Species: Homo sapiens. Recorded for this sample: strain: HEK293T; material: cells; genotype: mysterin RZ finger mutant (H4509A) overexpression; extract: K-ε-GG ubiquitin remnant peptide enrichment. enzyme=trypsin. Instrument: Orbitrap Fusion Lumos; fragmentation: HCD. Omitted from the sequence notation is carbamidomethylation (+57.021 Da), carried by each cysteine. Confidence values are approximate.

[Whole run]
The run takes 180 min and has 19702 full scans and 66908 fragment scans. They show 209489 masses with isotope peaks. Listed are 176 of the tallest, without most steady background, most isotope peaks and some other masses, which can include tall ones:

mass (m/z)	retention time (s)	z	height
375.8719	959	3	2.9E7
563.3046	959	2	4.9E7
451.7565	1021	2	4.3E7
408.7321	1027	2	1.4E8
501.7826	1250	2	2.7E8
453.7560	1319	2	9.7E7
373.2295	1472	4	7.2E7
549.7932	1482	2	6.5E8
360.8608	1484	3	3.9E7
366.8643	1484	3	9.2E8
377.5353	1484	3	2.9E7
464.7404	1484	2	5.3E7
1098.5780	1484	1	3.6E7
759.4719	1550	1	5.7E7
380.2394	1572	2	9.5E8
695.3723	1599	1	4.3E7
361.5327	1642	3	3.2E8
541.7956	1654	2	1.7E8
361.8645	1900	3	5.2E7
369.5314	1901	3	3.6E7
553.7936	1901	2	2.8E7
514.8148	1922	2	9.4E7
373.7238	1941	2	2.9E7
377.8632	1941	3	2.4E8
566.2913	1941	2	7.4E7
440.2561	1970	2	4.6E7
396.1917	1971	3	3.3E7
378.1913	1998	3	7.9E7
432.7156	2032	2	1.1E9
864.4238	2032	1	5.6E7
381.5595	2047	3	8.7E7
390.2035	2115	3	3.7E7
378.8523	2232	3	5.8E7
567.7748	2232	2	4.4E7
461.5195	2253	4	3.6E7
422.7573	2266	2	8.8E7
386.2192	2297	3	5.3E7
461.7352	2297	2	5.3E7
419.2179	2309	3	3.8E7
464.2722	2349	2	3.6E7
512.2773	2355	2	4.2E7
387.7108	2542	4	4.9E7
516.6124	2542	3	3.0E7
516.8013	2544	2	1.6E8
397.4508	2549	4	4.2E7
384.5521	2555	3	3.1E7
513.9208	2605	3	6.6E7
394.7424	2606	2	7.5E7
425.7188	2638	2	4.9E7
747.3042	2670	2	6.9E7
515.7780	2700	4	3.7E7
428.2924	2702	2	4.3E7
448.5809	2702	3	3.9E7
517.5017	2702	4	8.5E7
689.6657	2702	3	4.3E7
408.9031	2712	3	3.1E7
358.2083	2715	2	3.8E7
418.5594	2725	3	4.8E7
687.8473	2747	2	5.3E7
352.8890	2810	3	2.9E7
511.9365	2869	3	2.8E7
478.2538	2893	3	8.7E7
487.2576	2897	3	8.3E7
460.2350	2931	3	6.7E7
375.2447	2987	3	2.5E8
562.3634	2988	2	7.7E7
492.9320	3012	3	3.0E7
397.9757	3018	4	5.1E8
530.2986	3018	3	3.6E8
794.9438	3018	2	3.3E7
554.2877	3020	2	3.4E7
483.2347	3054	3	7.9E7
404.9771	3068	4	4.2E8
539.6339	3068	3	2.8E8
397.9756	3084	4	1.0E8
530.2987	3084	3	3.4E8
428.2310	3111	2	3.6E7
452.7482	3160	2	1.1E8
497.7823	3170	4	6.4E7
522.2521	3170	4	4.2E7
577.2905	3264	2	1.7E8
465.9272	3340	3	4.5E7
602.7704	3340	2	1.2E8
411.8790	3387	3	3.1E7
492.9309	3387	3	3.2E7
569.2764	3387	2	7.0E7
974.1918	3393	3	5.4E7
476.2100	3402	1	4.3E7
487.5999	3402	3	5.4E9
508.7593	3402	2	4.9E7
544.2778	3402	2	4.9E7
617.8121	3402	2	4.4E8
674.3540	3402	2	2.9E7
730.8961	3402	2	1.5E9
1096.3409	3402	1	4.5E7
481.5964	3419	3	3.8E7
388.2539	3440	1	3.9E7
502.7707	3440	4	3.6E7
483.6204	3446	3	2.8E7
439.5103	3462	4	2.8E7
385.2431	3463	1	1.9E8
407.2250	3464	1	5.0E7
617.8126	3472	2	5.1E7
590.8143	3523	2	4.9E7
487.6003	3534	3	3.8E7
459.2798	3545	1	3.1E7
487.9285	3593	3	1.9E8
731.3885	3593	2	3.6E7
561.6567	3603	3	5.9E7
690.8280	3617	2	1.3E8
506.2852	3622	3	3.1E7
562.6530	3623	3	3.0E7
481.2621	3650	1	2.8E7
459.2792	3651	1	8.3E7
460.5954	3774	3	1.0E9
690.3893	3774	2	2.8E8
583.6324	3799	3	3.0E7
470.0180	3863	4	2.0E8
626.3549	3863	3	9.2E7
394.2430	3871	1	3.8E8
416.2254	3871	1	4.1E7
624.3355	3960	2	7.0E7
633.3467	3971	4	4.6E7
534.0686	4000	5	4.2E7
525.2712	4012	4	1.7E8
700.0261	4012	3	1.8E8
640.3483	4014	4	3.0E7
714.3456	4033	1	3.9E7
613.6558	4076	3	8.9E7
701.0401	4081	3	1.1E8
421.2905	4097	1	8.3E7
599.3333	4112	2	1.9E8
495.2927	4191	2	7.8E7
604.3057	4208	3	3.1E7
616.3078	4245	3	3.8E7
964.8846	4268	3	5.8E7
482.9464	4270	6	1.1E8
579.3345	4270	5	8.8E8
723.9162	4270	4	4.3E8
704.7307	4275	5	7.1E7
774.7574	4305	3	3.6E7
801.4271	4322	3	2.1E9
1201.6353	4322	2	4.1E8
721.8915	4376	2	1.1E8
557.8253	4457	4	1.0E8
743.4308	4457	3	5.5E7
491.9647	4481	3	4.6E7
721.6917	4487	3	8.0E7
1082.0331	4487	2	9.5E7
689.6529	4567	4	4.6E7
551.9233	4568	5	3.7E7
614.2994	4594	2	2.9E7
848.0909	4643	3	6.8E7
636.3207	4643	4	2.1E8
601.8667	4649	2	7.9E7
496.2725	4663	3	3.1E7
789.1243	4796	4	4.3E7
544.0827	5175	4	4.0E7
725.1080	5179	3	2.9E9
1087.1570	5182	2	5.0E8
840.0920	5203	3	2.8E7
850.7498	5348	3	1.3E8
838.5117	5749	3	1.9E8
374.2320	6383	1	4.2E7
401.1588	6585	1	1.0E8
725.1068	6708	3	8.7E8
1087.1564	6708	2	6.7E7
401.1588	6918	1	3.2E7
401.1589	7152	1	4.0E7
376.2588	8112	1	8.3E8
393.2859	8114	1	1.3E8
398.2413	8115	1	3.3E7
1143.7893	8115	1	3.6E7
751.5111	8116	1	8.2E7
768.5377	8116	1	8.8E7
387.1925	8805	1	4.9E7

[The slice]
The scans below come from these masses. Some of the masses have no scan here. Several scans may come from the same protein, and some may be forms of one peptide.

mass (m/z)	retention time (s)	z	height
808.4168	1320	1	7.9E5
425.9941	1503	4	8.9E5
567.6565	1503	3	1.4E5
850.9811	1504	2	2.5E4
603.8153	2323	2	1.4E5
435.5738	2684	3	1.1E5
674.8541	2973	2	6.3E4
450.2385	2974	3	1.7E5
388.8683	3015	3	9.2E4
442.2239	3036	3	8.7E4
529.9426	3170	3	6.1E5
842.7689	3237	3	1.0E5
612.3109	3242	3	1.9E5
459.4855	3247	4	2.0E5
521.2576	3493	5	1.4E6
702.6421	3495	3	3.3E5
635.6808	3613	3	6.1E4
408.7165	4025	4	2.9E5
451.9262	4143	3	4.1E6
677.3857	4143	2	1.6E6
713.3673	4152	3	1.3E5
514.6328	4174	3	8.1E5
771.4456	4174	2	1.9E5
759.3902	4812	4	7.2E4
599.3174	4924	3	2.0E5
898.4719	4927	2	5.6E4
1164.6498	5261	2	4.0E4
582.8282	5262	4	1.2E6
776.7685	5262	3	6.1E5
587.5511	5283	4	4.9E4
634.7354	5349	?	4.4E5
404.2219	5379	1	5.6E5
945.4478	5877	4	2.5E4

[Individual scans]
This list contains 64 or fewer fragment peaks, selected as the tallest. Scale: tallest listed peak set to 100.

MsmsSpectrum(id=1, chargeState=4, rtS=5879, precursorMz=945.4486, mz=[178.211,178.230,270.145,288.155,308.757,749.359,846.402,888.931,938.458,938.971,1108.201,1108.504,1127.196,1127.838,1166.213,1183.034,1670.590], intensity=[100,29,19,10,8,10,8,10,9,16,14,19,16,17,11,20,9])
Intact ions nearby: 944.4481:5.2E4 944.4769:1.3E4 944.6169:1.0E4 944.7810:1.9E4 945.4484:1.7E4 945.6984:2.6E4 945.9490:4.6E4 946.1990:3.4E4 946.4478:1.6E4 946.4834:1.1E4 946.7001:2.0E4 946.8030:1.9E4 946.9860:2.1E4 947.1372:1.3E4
Match: STVIGPGELWM[Oxidation]QVDDCVVAQNM[Oxidation]HELFLEK[GG]MR
Conf.: very weak
Not ruled out: STVIGPGELWM[Oxidation]QVDDCVVAQNMHELFLEK[GG]M[Oxidation]R [very weak]
Ions assigned (first sequence): 888.931 (y13^2), 938.458 (y14^2), 1183.034 (y18^2), 288.155 (b3), 270.145 (b3-18)

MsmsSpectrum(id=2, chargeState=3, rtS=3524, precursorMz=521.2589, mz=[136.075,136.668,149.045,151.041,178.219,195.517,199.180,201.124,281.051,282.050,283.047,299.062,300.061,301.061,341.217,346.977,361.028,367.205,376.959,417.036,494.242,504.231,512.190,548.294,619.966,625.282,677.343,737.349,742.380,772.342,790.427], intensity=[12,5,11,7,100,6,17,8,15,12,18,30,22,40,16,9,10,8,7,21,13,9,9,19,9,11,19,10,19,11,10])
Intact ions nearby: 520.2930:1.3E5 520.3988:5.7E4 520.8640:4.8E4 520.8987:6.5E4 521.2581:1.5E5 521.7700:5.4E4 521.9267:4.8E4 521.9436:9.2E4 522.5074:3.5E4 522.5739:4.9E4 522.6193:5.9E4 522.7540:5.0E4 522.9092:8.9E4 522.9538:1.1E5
Match: NMHELFLEK[GG]MR
Conf.: very strong
Ions assigned: 548.294 (y3), 677.343 (y4), 790.427 (y5), 512.190 (b4), 625.282 (b5), 772.342 (b6)

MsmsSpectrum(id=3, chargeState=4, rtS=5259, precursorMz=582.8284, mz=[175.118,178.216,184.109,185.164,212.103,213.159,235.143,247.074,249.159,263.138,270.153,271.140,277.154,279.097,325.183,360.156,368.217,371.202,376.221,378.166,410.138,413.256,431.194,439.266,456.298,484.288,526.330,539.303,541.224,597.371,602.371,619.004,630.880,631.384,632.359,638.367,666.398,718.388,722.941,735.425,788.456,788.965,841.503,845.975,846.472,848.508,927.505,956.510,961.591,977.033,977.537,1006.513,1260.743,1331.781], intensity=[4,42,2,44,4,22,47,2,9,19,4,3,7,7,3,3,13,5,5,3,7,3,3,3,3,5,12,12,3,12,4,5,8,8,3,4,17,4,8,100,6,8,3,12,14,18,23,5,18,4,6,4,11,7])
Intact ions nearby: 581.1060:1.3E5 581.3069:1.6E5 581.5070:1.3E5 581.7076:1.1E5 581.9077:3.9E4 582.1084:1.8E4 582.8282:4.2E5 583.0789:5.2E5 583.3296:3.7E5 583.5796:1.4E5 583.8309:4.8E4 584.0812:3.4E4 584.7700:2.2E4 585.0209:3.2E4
Match: VLYVYDMLAGK[GG]LIPVHQVR
Conf.: very strong
Ions assigned: 175.118 (y1), 539.303 (y4), 270.153 (y4^2), 735.425 (y6), 368.217 (y6^2), 848.508 (y7), 961.591 (y8), 602.371 (y9^2), 1260.743 (y10), 630.880 (y10^2), 1331.781 (y11), 666.398 (y11^2), 722.941 (y12^2), 788.456 (y13^2), 927.505 (y15^2), 977.033 (y16^2), 213.159 (b2), 376.221 (b3), 845.975 (b14^2), 718.388 (y6-17), 185.164 (a2), 235.143 (int. YV-28), 247.074 (int. DM), 249.159 (int. LY-28), 263.138 (int. YV), 277.154 (int. LY), 279.097 (int. YD), 360.156 (int. DML), 371.202 (int. AGK[GG]), 378.166 (int. VYD), 410.138 (int. YDM), 431.194 (int. DMLA), 484.288 (int. LAGK[GG]), 526.330 (int. GK[GG]LI), 541.224 (int. YVYD), 631.384 (y10^2 13C), 788.965 (y13^2 13C), 846.472 (b14^2 13C), 977.537 (y16^2 13C)

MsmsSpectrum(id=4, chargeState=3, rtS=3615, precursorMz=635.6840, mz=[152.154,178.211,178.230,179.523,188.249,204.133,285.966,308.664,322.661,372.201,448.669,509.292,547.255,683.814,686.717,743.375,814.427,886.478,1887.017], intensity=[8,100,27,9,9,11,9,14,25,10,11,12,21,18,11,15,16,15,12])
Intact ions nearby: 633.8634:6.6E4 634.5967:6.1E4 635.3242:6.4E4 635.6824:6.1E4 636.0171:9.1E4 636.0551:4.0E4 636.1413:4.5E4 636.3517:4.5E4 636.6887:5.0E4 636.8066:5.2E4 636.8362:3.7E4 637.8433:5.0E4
Match: GRDAFPVAGQK[GG]LIYAGK
Conf.: strong
Ions assigned: 204.133 (y2), 547.255 (b5), 322.661 (b6^2), 743.375 (b7), 372.201 (b7^2), 814.427 (b8), 509.292 (y8-17^2)

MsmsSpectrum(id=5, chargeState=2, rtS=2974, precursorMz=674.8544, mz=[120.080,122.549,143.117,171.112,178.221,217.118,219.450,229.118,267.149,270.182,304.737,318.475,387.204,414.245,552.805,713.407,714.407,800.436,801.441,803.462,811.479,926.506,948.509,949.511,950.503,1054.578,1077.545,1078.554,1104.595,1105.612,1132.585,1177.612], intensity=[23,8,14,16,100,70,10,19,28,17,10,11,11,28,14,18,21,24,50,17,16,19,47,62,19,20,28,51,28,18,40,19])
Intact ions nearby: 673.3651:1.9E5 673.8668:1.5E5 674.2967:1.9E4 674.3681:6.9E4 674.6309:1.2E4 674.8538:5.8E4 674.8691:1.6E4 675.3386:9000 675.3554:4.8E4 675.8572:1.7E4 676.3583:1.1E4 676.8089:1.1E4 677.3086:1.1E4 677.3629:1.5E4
Match: FFQDK[GG]RPVPT
Conf.: strong
Ions assigned: 217.118 (y2), 811.479 (y6), 926.506 (y7), 1132.585 (b8), 267.149 (a2), 1104.595 (a8), 120.080 (immonium F)

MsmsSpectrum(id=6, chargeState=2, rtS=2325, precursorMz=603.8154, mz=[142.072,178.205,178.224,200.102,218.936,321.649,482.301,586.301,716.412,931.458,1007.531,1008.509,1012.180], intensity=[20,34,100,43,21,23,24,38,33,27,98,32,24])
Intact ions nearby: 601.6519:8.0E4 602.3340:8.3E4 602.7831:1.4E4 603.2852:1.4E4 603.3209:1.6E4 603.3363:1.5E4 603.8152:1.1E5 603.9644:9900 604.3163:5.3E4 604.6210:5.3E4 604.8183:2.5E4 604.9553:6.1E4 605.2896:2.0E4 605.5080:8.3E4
Match: AQYQDK[GG]LAR
Conf.: strong
Ions assigned: 716.412 (y5), 1007.531 (y7), 200.102 (b2)

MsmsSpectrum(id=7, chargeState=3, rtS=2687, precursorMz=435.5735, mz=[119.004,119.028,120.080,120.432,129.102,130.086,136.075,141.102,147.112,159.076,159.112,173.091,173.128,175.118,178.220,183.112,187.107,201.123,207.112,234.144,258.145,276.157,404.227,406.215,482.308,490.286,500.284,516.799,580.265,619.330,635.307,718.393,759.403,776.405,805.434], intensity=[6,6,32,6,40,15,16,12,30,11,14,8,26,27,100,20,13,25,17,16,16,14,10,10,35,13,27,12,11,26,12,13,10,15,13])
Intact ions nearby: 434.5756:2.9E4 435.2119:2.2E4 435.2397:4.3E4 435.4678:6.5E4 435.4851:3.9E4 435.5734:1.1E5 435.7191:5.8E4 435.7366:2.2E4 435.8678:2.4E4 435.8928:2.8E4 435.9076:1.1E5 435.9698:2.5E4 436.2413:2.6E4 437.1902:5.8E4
Match: ASK[GG]VSVETLEK
Conf.: very strong
Ions assigned: 147.112 (y1), 276.157 (y2), 490.286 (y4), 619.330 (y5), 718.393 (y6), 805.434 (y7), 159.076 (b2), 500.284 (b4), 129.102 (y1-18), 130.086 (y1-17), 258.145 (y2-18)

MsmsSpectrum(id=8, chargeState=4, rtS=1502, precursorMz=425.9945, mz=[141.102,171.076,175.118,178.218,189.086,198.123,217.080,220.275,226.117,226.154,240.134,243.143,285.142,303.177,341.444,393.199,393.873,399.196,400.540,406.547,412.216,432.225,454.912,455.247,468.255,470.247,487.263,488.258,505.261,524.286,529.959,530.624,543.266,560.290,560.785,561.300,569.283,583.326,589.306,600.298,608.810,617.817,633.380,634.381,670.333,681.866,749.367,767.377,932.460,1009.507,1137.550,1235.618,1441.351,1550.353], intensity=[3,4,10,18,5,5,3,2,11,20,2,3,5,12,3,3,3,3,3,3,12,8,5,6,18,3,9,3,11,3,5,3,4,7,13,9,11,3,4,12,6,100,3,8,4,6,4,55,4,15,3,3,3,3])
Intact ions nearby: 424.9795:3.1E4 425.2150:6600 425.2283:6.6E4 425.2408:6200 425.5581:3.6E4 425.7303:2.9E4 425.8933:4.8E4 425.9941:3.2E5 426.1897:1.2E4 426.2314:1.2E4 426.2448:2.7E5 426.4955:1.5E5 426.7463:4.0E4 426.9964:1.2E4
Match: IKPKPQK[GG]PTHEQR
Conf.: very strong
Ions assigned: 175.118 (y1), 303.177 (y2), 432.225 (y3), 569.283 (y4), 285.142 (y4^2), 670.333 (y5), 767.377 (y6), 1009.507 (y7), 505.261 (y7^2), 617.817 (y9^2), 412.216 (y9^3), 681.866 (y10^2), 454.912 (y10^3), 487.263 (y11^3), 529.959 (y12^3), 749.367 (y6-18), 560.290 (y8-18^2), 560.785 (y8-17^2), 608.810 (y9-18^2), 198.123 (int. PQ-28), 226.117 (int. PQ), 226.154 (int. KP), 468.255 (int. PQK[GG]), 455.247 (y10^3 13C)

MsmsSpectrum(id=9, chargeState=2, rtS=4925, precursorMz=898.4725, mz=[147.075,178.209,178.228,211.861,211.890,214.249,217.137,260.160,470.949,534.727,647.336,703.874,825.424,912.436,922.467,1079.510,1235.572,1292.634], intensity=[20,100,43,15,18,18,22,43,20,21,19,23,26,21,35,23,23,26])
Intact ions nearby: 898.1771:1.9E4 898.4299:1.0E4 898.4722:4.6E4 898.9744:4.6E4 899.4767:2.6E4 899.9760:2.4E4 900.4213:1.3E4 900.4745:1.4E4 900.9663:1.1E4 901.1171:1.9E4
Match: DTILHDNLK[GG]QLMLQ
Conf.: strong
Ions assigned: 147.075 (y1), 260.160 (y2), 922.467 (b8), 1292.634 (b10), 825.424 (b13^2)

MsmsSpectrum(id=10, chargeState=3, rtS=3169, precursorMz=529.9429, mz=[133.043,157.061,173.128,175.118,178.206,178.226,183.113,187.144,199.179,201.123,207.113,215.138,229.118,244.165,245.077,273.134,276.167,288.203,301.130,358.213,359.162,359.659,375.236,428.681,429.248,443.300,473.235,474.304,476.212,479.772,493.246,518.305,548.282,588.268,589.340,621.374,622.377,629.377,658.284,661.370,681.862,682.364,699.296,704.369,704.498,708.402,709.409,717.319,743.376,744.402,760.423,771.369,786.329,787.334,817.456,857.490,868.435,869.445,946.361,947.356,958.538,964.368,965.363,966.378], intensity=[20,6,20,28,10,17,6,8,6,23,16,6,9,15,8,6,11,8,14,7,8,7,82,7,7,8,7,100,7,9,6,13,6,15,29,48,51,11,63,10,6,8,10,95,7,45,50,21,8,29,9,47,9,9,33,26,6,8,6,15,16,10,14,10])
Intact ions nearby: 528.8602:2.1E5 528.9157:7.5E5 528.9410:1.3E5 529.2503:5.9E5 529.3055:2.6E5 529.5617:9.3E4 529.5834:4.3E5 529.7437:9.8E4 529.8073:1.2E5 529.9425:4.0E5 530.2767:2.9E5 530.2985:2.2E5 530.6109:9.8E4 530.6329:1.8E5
Match: HYEVEILDAK[GG]TR
Conf.: very strong
Ions assigned: 175.118 (y1), 276.167 (y2), 518.305 (y3), 589.340 (y4), 704.369 (y5), 817.456 (y6), 301.130 (b2), 658.284 (b5), 771.369 (b6), 273.134 (a2), 743.376 (a6)

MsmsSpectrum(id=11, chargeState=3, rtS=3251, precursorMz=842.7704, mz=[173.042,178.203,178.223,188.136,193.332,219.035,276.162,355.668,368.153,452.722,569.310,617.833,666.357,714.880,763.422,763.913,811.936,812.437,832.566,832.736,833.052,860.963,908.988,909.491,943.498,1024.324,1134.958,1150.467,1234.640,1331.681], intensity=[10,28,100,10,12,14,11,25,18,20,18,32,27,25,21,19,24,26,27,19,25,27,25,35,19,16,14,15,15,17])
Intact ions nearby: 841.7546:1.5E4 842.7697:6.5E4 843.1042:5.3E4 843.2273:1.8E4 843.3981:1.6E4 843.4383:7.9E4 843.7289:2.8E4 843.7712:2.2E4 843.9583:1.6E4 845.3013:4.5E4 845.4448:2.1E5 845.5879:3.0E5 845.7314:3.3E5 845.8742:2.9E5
Match: QQQMPPPPPPPPPPPPAGGTGGKGK[GG]
Conf.: moderate
Not ruled out: QQQMPPPPPPPPPPPPAGGTGGK[GG]GK [very weak]
Ions assigned (first sequence): 943.498 (y10), 569.310 (y12^2), 1234.640 (y13), 617.833 (y13^2), 1331.681 (y14), 666.357 (y14^2), 714.880 (y15^2), 763.422 (y16^2), 811.936 (y17^2), 908.988 (y19^2), 368.153 (b3-17), 812.437 (y17^2 13C), 909.491 (y19^2 13C)

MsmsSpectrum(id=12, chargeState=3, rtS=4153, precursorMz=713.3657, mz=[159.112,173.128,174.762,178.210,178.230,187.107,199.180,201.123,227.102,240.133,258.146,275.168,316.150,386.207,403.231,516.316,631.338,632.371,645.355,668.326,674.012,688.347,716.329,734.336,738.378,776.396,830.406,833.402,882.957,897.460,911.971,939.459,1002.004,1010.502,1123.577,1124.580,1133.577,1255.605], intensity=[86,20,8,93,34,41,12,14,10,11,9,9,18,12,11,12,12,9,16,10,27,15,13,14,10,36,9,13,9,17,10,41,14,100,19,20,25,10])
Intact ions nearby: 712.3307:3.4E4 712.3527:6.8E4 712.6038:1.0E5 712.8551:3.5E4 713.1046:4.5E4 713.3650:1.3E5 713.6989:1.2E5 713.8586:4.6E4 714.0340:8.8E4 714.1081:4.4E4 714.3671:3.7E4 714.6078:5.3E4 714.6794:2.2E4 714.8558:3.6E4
Match: SVEVETQK[GG]LAYMELQQK
Conf.: very strong
Ions assigned: 275.168 (y2), 403.231 (y3), 516.316 (y4), 645.355 (y5), 776.396 (y6), 939.459 (y7), 1010.502 (y8), 1123.577 (y9), 911.971 (y14^2), 187.107 (b2), 316.150 (b3), 258.146 (y2-17), 386.207 (y3-17), 159.112 (a2), 1124.580 (y9 13C)

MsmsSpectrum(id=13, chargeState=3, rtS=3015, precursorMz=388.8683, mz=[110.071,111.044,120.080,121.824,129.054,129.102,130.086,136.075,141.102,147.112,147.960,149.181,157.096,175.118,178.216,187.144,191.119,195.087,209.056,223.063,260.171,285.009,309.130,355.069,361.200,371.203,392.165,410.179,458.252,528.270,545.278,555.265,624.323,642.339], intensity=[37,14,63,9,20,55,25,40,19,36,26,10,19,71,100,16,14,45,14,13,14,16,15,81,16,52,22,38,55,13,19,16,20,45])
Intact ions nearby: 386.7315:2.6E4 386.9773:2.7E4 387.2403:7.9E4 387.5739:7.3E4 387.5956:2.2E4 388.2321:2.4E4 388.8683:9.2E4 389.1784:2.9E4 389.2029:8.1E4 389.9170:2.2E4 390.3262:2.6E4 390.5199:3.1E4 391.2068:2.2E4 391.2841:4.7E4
Match: GHNTLPSPWR
Conf.: very strong
Ions assigned: 175.118 (y1), 361.200 (y2), 458.252 (y3), 545.278 (y4), 642.339 (y5), 195.087 (b2), 309.130 (b3), 410.179 (b4), 624.323 (y5-18), 392.165 (b4-18), 110.071 (immonium H)

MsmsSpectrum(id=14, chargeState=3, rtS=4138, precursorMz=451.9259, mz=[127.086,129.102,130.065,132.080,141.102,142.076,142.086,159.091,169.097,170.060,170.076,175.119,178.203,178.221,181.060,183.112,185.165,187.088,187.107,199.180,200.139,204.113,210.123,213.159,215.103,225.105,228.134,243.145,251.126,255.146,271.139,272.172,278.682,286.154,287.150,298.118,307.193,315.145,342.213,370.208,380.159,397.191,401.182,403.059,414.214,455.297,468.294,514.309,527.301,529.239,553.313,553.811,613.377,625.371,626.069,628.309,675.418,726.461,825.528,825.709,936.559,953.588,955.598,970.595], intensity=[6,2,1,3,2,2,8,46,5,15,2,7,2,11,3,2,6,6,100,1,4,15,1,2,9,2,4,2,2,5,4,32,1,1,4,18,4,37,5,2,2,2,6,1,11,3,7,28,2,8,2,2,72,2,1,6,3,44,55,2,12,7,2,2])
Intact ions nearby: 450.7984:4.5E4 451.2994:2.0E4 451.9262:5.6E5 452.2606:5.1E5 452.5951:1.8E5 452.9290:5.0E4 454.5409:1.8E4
Match: DVWQVIVK[GG]PR
Conf.: very strong
Ions assigned: 175.119 (y1), 272.172 (y2), 514.309 (y3), 613.377 (y4), 307.193 (y4^2), 726.461 (y5), 825.528 (y6), 953.588 (y7), 215.103 (b2), 401.182 (b3), 529.239 (b4), 628.309 (b5), 255.146 (y2-17), 936.559 (y7-17), 187.107 (a2), 185.165 (int. VI-28), 200.139 (int. QV-28), 213.159 (int. VI), 228.134 (int. QV), 286.154 (int. VW), 287.150 (int. WQ-28), 315.145 (int. WQ), 342.213 (int. VK[GG]), 414.214 (int. VWQ), 455.297 (int. IVK[GG]), 527.301 (int. WQVI), 159.091 (immonium W)

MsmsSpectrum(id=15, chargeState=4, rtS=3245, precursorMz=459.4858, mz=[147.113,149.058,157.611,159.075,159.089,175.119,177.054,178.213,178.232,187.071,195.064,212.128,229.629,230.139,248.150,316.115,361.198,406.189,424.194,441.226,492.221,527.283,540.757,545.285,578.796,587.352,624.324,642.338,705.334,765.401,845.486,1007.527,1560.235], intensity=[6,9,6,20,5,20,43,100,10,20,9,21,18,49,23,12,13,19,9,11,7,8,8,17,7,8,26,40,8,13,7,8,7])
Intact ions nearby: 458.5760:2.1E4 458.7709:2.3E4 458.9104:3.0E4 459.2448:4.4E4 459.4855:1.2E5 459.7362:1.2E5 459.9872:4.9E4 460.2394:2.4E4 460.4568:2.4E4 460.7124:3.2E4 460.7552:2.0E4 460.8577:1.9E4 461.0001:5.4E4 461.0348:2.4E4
Compared with scan 13, this peptide measures about 670.33 Da heavier. Shared peaks include scan 13's y1, y2, y4 and y5.
Match: GEELK[GG]GHNTLPSPWR
Conf.: very strong
Ions assigned: 175.119 (y1), 361.198 (y2), 229.629 (y3^2), 545.285 (y4), 642.338 (y5), 187.071 (b2), 316.115 (b3), 540.757 (b9^2), 441.226 (y3-17), 624.324 (y5-18), 159.075 (a2), 159.089 (immonium W)

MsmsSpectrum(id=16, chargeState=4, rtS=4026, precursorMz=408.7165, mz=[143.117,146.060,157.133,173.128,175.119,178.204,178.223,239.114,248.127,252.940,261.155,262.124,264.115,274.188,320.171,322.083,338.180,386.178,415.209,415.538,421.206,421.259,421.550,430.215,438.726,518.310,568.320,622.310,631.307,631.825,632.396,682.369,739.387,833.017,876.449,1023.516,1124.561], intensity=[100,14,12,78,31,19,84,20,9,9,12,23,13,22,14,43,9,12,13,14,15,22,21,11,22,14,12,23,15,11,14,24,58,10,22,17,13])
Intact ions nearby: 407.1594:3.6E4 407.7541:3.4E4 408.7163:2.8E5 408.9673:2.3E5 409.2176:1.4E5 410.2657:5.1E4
Match: GLSIHTFHGNFFVR
Conf.: very strong
Ions assigned: 175.119 (y1), 274.188 (y2), 421.259 (y3), 568.320 (y4), 682.369 (y5), 739.387 (y6), 876.449 (y7), 438.726 (y7^2), 1023.516 (y8), 1124.561 (y9), 631.307 (y10^2), 421.206 (y10^3), 430.215 (y7-17^2), 622.310 (y10-18^2), 143.117 (a2), 239.114 (int. HT), 320.171 (int. SIH-18), 338.180 (int. SIH)

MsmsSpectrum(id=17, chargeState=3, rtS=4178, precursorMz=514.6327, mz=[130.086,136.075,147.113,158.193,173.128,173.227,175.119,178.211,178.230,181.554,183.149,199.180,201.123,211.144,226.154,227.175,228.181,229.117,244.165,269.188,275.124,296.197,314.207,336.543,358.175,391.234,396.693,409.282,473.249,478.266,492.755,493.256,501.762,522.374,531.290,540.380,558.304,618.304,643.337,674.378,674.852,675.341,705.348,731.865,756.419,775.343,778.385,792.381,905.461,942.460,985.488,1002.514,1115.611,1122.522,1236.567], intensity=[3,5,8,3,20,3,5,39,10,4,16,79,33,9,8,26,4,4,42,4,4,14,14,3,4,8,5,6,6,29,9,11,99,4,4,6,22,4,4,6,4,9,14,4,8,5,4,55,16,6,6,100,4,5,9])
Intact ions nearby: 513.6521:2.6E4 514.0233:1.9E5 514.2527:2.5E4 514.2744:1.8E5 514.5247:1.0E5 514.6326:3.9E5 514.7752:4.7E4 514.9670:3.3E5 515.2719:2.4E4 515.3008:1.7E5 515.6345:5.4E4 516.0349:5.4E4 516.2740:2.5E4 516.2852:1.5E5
Match: LLSLLPLSCQK[GG]R
Conf.: very strong
Ions assigned: 175.119 (y1), 705.348 (y4), 792.381 (y5), 396.693 (y5^2), 905.461 (y6), 1002.514 (y7), 501.762 (y7^2), 1115.611 (y8), 558.304 (y8^2), 227.175 (b2), 314.207 (b3), 540.380 (b5), 775.343 (y5-17), 985.488 (y7-17), 492.755 (y7-18^2), 296.197 (b3-18), 409.282 (b4-18), 199.180 (a2), 173.128 (int. LS-28), 183.149 (int. LP-28), 201.123 (int. LS), 211.144 (int. LP), 228.181 (b2 13C), 493.256 (y7-18^2 13C)

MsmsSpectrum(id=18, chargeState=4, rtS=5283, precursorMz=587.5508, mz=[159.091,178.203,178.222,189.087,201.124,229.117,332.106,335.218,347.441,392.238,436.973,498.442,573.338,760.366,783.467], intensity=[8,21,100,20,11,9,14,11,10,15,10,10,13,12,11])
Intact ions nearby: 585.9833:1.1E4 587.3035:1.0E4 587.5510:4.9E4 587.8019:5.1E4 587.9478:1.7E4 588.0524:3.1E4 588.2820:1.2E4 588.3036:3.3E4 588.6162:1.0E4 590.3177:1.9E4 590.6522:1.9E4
Match: SEDISKFDWLDLDPLSK[GG]PK
Conf.: weak
Not ruled out: SEDISKFDWLDLDPLSKPK[GG] [very weak]
Ions assigned (first sequence): 573.338 (y4), 783.467 (y6), 392.238 (y6^2), 332.106 (b3), 189.087 (a2), 159.091 (immonium W)

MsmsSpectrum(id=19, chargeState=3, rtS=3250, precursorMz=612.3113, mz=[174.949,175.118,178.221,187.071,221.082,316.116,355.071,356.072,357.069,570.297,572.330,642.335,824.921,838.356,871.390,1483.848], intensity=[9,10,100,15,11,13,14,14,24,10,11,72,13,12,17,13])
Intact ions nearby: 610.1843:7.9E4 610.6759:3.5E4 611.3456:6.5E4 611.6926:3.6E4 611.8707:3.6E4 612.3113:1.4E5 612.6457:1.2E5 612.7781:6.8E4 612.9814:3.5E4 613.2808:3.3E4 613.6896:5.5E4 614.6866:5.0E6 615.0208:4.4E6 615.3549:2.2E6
The same neutral mass as scan 15, in a different charge state and at about the same time. Recurring here: that scan's b2, b3, y1 and y5.
Match: GEELK[GG]GHNTLPSPWR
Conf.: strong
Ions assigned: 175.118 (y1), 642.335 (y5), 187.071 (b2), 316.116 (b3)

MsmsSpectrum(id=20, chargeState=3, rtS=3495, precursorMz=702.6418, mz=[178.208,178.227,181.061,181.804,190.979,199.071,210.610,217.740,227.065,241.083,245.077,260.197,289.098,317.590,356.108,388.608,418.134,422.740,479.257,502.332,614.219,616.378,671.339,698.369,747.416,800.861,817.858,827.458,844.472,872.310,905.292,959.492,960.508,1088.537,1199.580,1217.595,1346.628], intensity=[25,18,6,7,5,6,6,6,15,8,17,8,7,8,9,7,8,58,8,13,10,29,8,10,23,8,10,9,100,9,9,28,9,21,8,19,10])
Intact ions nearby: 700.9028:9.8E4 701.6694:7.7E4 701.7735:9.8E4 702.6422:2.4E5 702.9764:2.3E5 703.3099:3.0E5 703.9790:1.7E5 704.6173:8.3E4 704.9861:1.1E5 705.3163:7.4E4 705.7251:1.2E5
Match: EDLNCQEEEDPMNK[GG]LK
Conf.: very strong
Ions assigned: 260.197 (y2), 502.332 (y3), 616.378 (y4), 747.416 (y5), 844.472 (y6), 422.740 (y6^2), 959.492 (y7), 1088.537 (y8), 1217.595 (y9), 1346.628 (y10), 817.858 (y12^2), 245.077 (b2), 1199.580 (y9-18), 227.065 (b2-18), 614.219 (b5-18), 872.310 (b7-17), 289.098 (int. CQ), 698.369 (int. PMNK[GG]L)

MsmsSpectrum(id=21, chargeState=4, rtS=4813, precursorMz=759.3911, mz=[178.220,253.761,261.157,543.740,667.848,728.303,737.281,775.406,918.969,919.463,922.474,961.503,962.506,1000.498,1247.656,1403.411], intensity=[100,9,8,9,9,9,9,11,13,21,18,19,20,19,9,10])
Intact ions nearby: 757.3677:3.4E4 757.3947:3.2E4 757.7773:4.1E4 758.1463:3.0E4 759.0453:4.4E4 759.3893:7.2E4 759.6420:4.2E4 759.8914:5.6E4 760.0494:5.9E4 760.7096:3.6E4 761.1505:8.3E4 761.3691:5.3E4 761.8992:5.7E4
Match: LHGLPEQFLYGTATK[GG]HLTYNDFINK
Conf.: weak
Ions assigned: 261.157 (y2), 918.969 (y15^2), 1000.498 (y16^2), 775.406 (b7), 922.474 (b8), 919.463 (y15^2 13C)

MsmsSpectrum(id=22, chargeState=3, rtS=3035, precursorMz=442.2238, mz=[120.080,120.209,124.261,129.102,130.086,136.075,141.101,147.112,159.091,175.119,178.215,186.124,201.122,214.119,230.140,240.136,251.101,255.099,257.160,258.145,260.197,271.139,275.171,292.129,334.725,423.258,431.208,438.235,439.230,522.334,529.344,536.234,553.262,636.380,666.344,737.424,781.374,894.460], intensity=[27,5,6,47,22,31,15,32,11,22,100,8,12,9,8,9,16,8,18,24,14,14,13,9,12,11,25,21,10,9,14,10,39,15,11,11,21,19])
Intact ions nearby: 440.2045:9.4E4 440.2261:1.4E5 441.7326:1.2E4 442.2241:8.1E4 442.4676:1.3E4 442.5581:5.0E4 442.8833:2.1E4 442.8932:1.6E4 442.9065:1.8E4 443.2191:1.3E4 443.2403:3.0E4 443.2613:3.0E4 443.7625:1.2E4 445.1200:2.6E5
Match: MGK[GG]IDIDYQK
Conf.: very strong
Ions assigned: 147.112 (y1), 275.171 (y2), 438.235 (y3), 553.262 (y4), 666.344 (y5), 781.374 (y6), 894.460 (y7), 431.208 (b3), 129.102 (y1-18), 130.086 (y1-17), 257.160 (y2-18), 258.145 (y2-17), 536.234 (y4-17), 136.075 (immonium Y)

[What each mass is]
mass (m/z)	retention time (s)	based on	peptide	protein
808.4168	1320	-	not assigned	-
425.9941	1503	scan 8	IKPKPQK[GG]PTHEQR	IRS4
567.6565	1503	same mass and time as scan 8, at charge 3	IKPKPQK[GG]PTHEQR	IRS4
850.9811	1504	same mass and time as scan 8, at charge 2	IKPKPQK[GG]PTHEQR	IRS4
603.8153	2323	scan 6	AQYQDK[GG]LAR	ATAD3A (or a close relative)
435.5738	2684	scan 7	ASK[GG]VSVETLEK	DIAPH3
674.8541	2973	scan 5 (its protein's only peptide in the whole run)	FFQDK[GG]RPVPT	TMED1 (rests on one peptide)
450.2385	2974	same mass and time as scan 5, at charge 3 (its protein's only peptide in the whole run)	FFQDK[GG]RPVPT	TMED1 (rests on one peptide)
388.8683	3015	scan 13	GHNTLPSPWR	QARS1
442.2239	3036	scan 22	MGK[GG]IDIDYQK	SF3B2
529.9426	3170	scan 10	HYEVEILDAK[GG]TR	TECR
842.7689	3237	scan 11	QQQMPPPPPPPPPPPPAGGTGGKGK[GG] (site uncertain)	IRS4
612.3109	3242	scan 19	GEELK[GG]GHNTLPSPWR	QARS1
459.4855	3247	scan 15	GEELK[GG]GHNTLPSPWR	QARS1
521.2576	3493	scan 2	NMHELFLEK[GG]MR	IRS4
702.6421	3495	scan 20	EDLNCQEEEDPMNK[GG]LK	EIF3G
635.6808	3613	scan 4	GRDAFPVAGQK[GG]LIYAGK	RAD23A
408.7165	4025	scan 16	GLSIHTFHGNFFVR	SEC24A
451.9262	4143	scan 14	DVWQVIVK[GG]PR	IRS4
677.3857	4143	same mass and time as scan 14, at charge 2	DVWQVIVK[GG]PR	IRS4
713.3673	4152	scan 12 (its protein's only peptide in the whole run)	SVEVETQK[GG]LAYMELQQK	CENPF (rests on one peptide)
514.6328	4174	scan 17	LLSLLPLSCQK[GG]R	SLC5A6
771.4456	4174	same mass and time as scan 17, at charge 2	LLSLLPLSCQK[GG]R	SLC5A6
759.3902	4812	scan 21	LHGLPEQFLYGTATK[GG]HLTYNDFINK (uncertain)	TOP2B, if the peptide is right
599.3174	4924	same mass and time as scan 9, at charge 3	DTILHDNLK[GG]QLMLQ	GNA13
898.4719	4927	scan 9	DTILHDNLK[GG]QLMLQ	GNA13
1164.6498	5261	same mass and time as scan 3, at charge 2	VLYVYDMLAGK[GG]LIPVHQVR	UTP18
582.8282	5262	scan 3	VLYVYDMLAGK[GG]LIPVHQVR	UTP18
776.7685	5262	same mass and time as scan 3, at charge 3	VLYVYDMLAGK[GG]LIPVHQVR	UTP18
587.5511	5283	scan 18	SEDISKFDWLDLDPLSK[GG]PK (uncertain)	PIK3C2A, if the peptide is right
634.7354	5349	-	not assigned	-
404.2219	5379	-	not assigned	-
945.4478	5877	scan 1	STVIGPGELWM[Oxidation]QVDDCVVAQNM[Oxidation]HELFLEK[GG]MR (only a guess)	IRS4, if the peptide is right

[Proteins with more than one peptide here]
- Scans 2, 8, 11 and 14: 4 peptides of Insulin receptor substrate 4 (IRS4, O14654). These scans cover residues 233-242, 319-329, 624-648 and 901-913 of its 1257 residues. Scan 1 may belong here too.
- Scans 13, 15 and 19: 2 peptides of Glutamine--tRNA ligase (QARS1, P47897). These scans cover residues 362-376 of its 775 residues.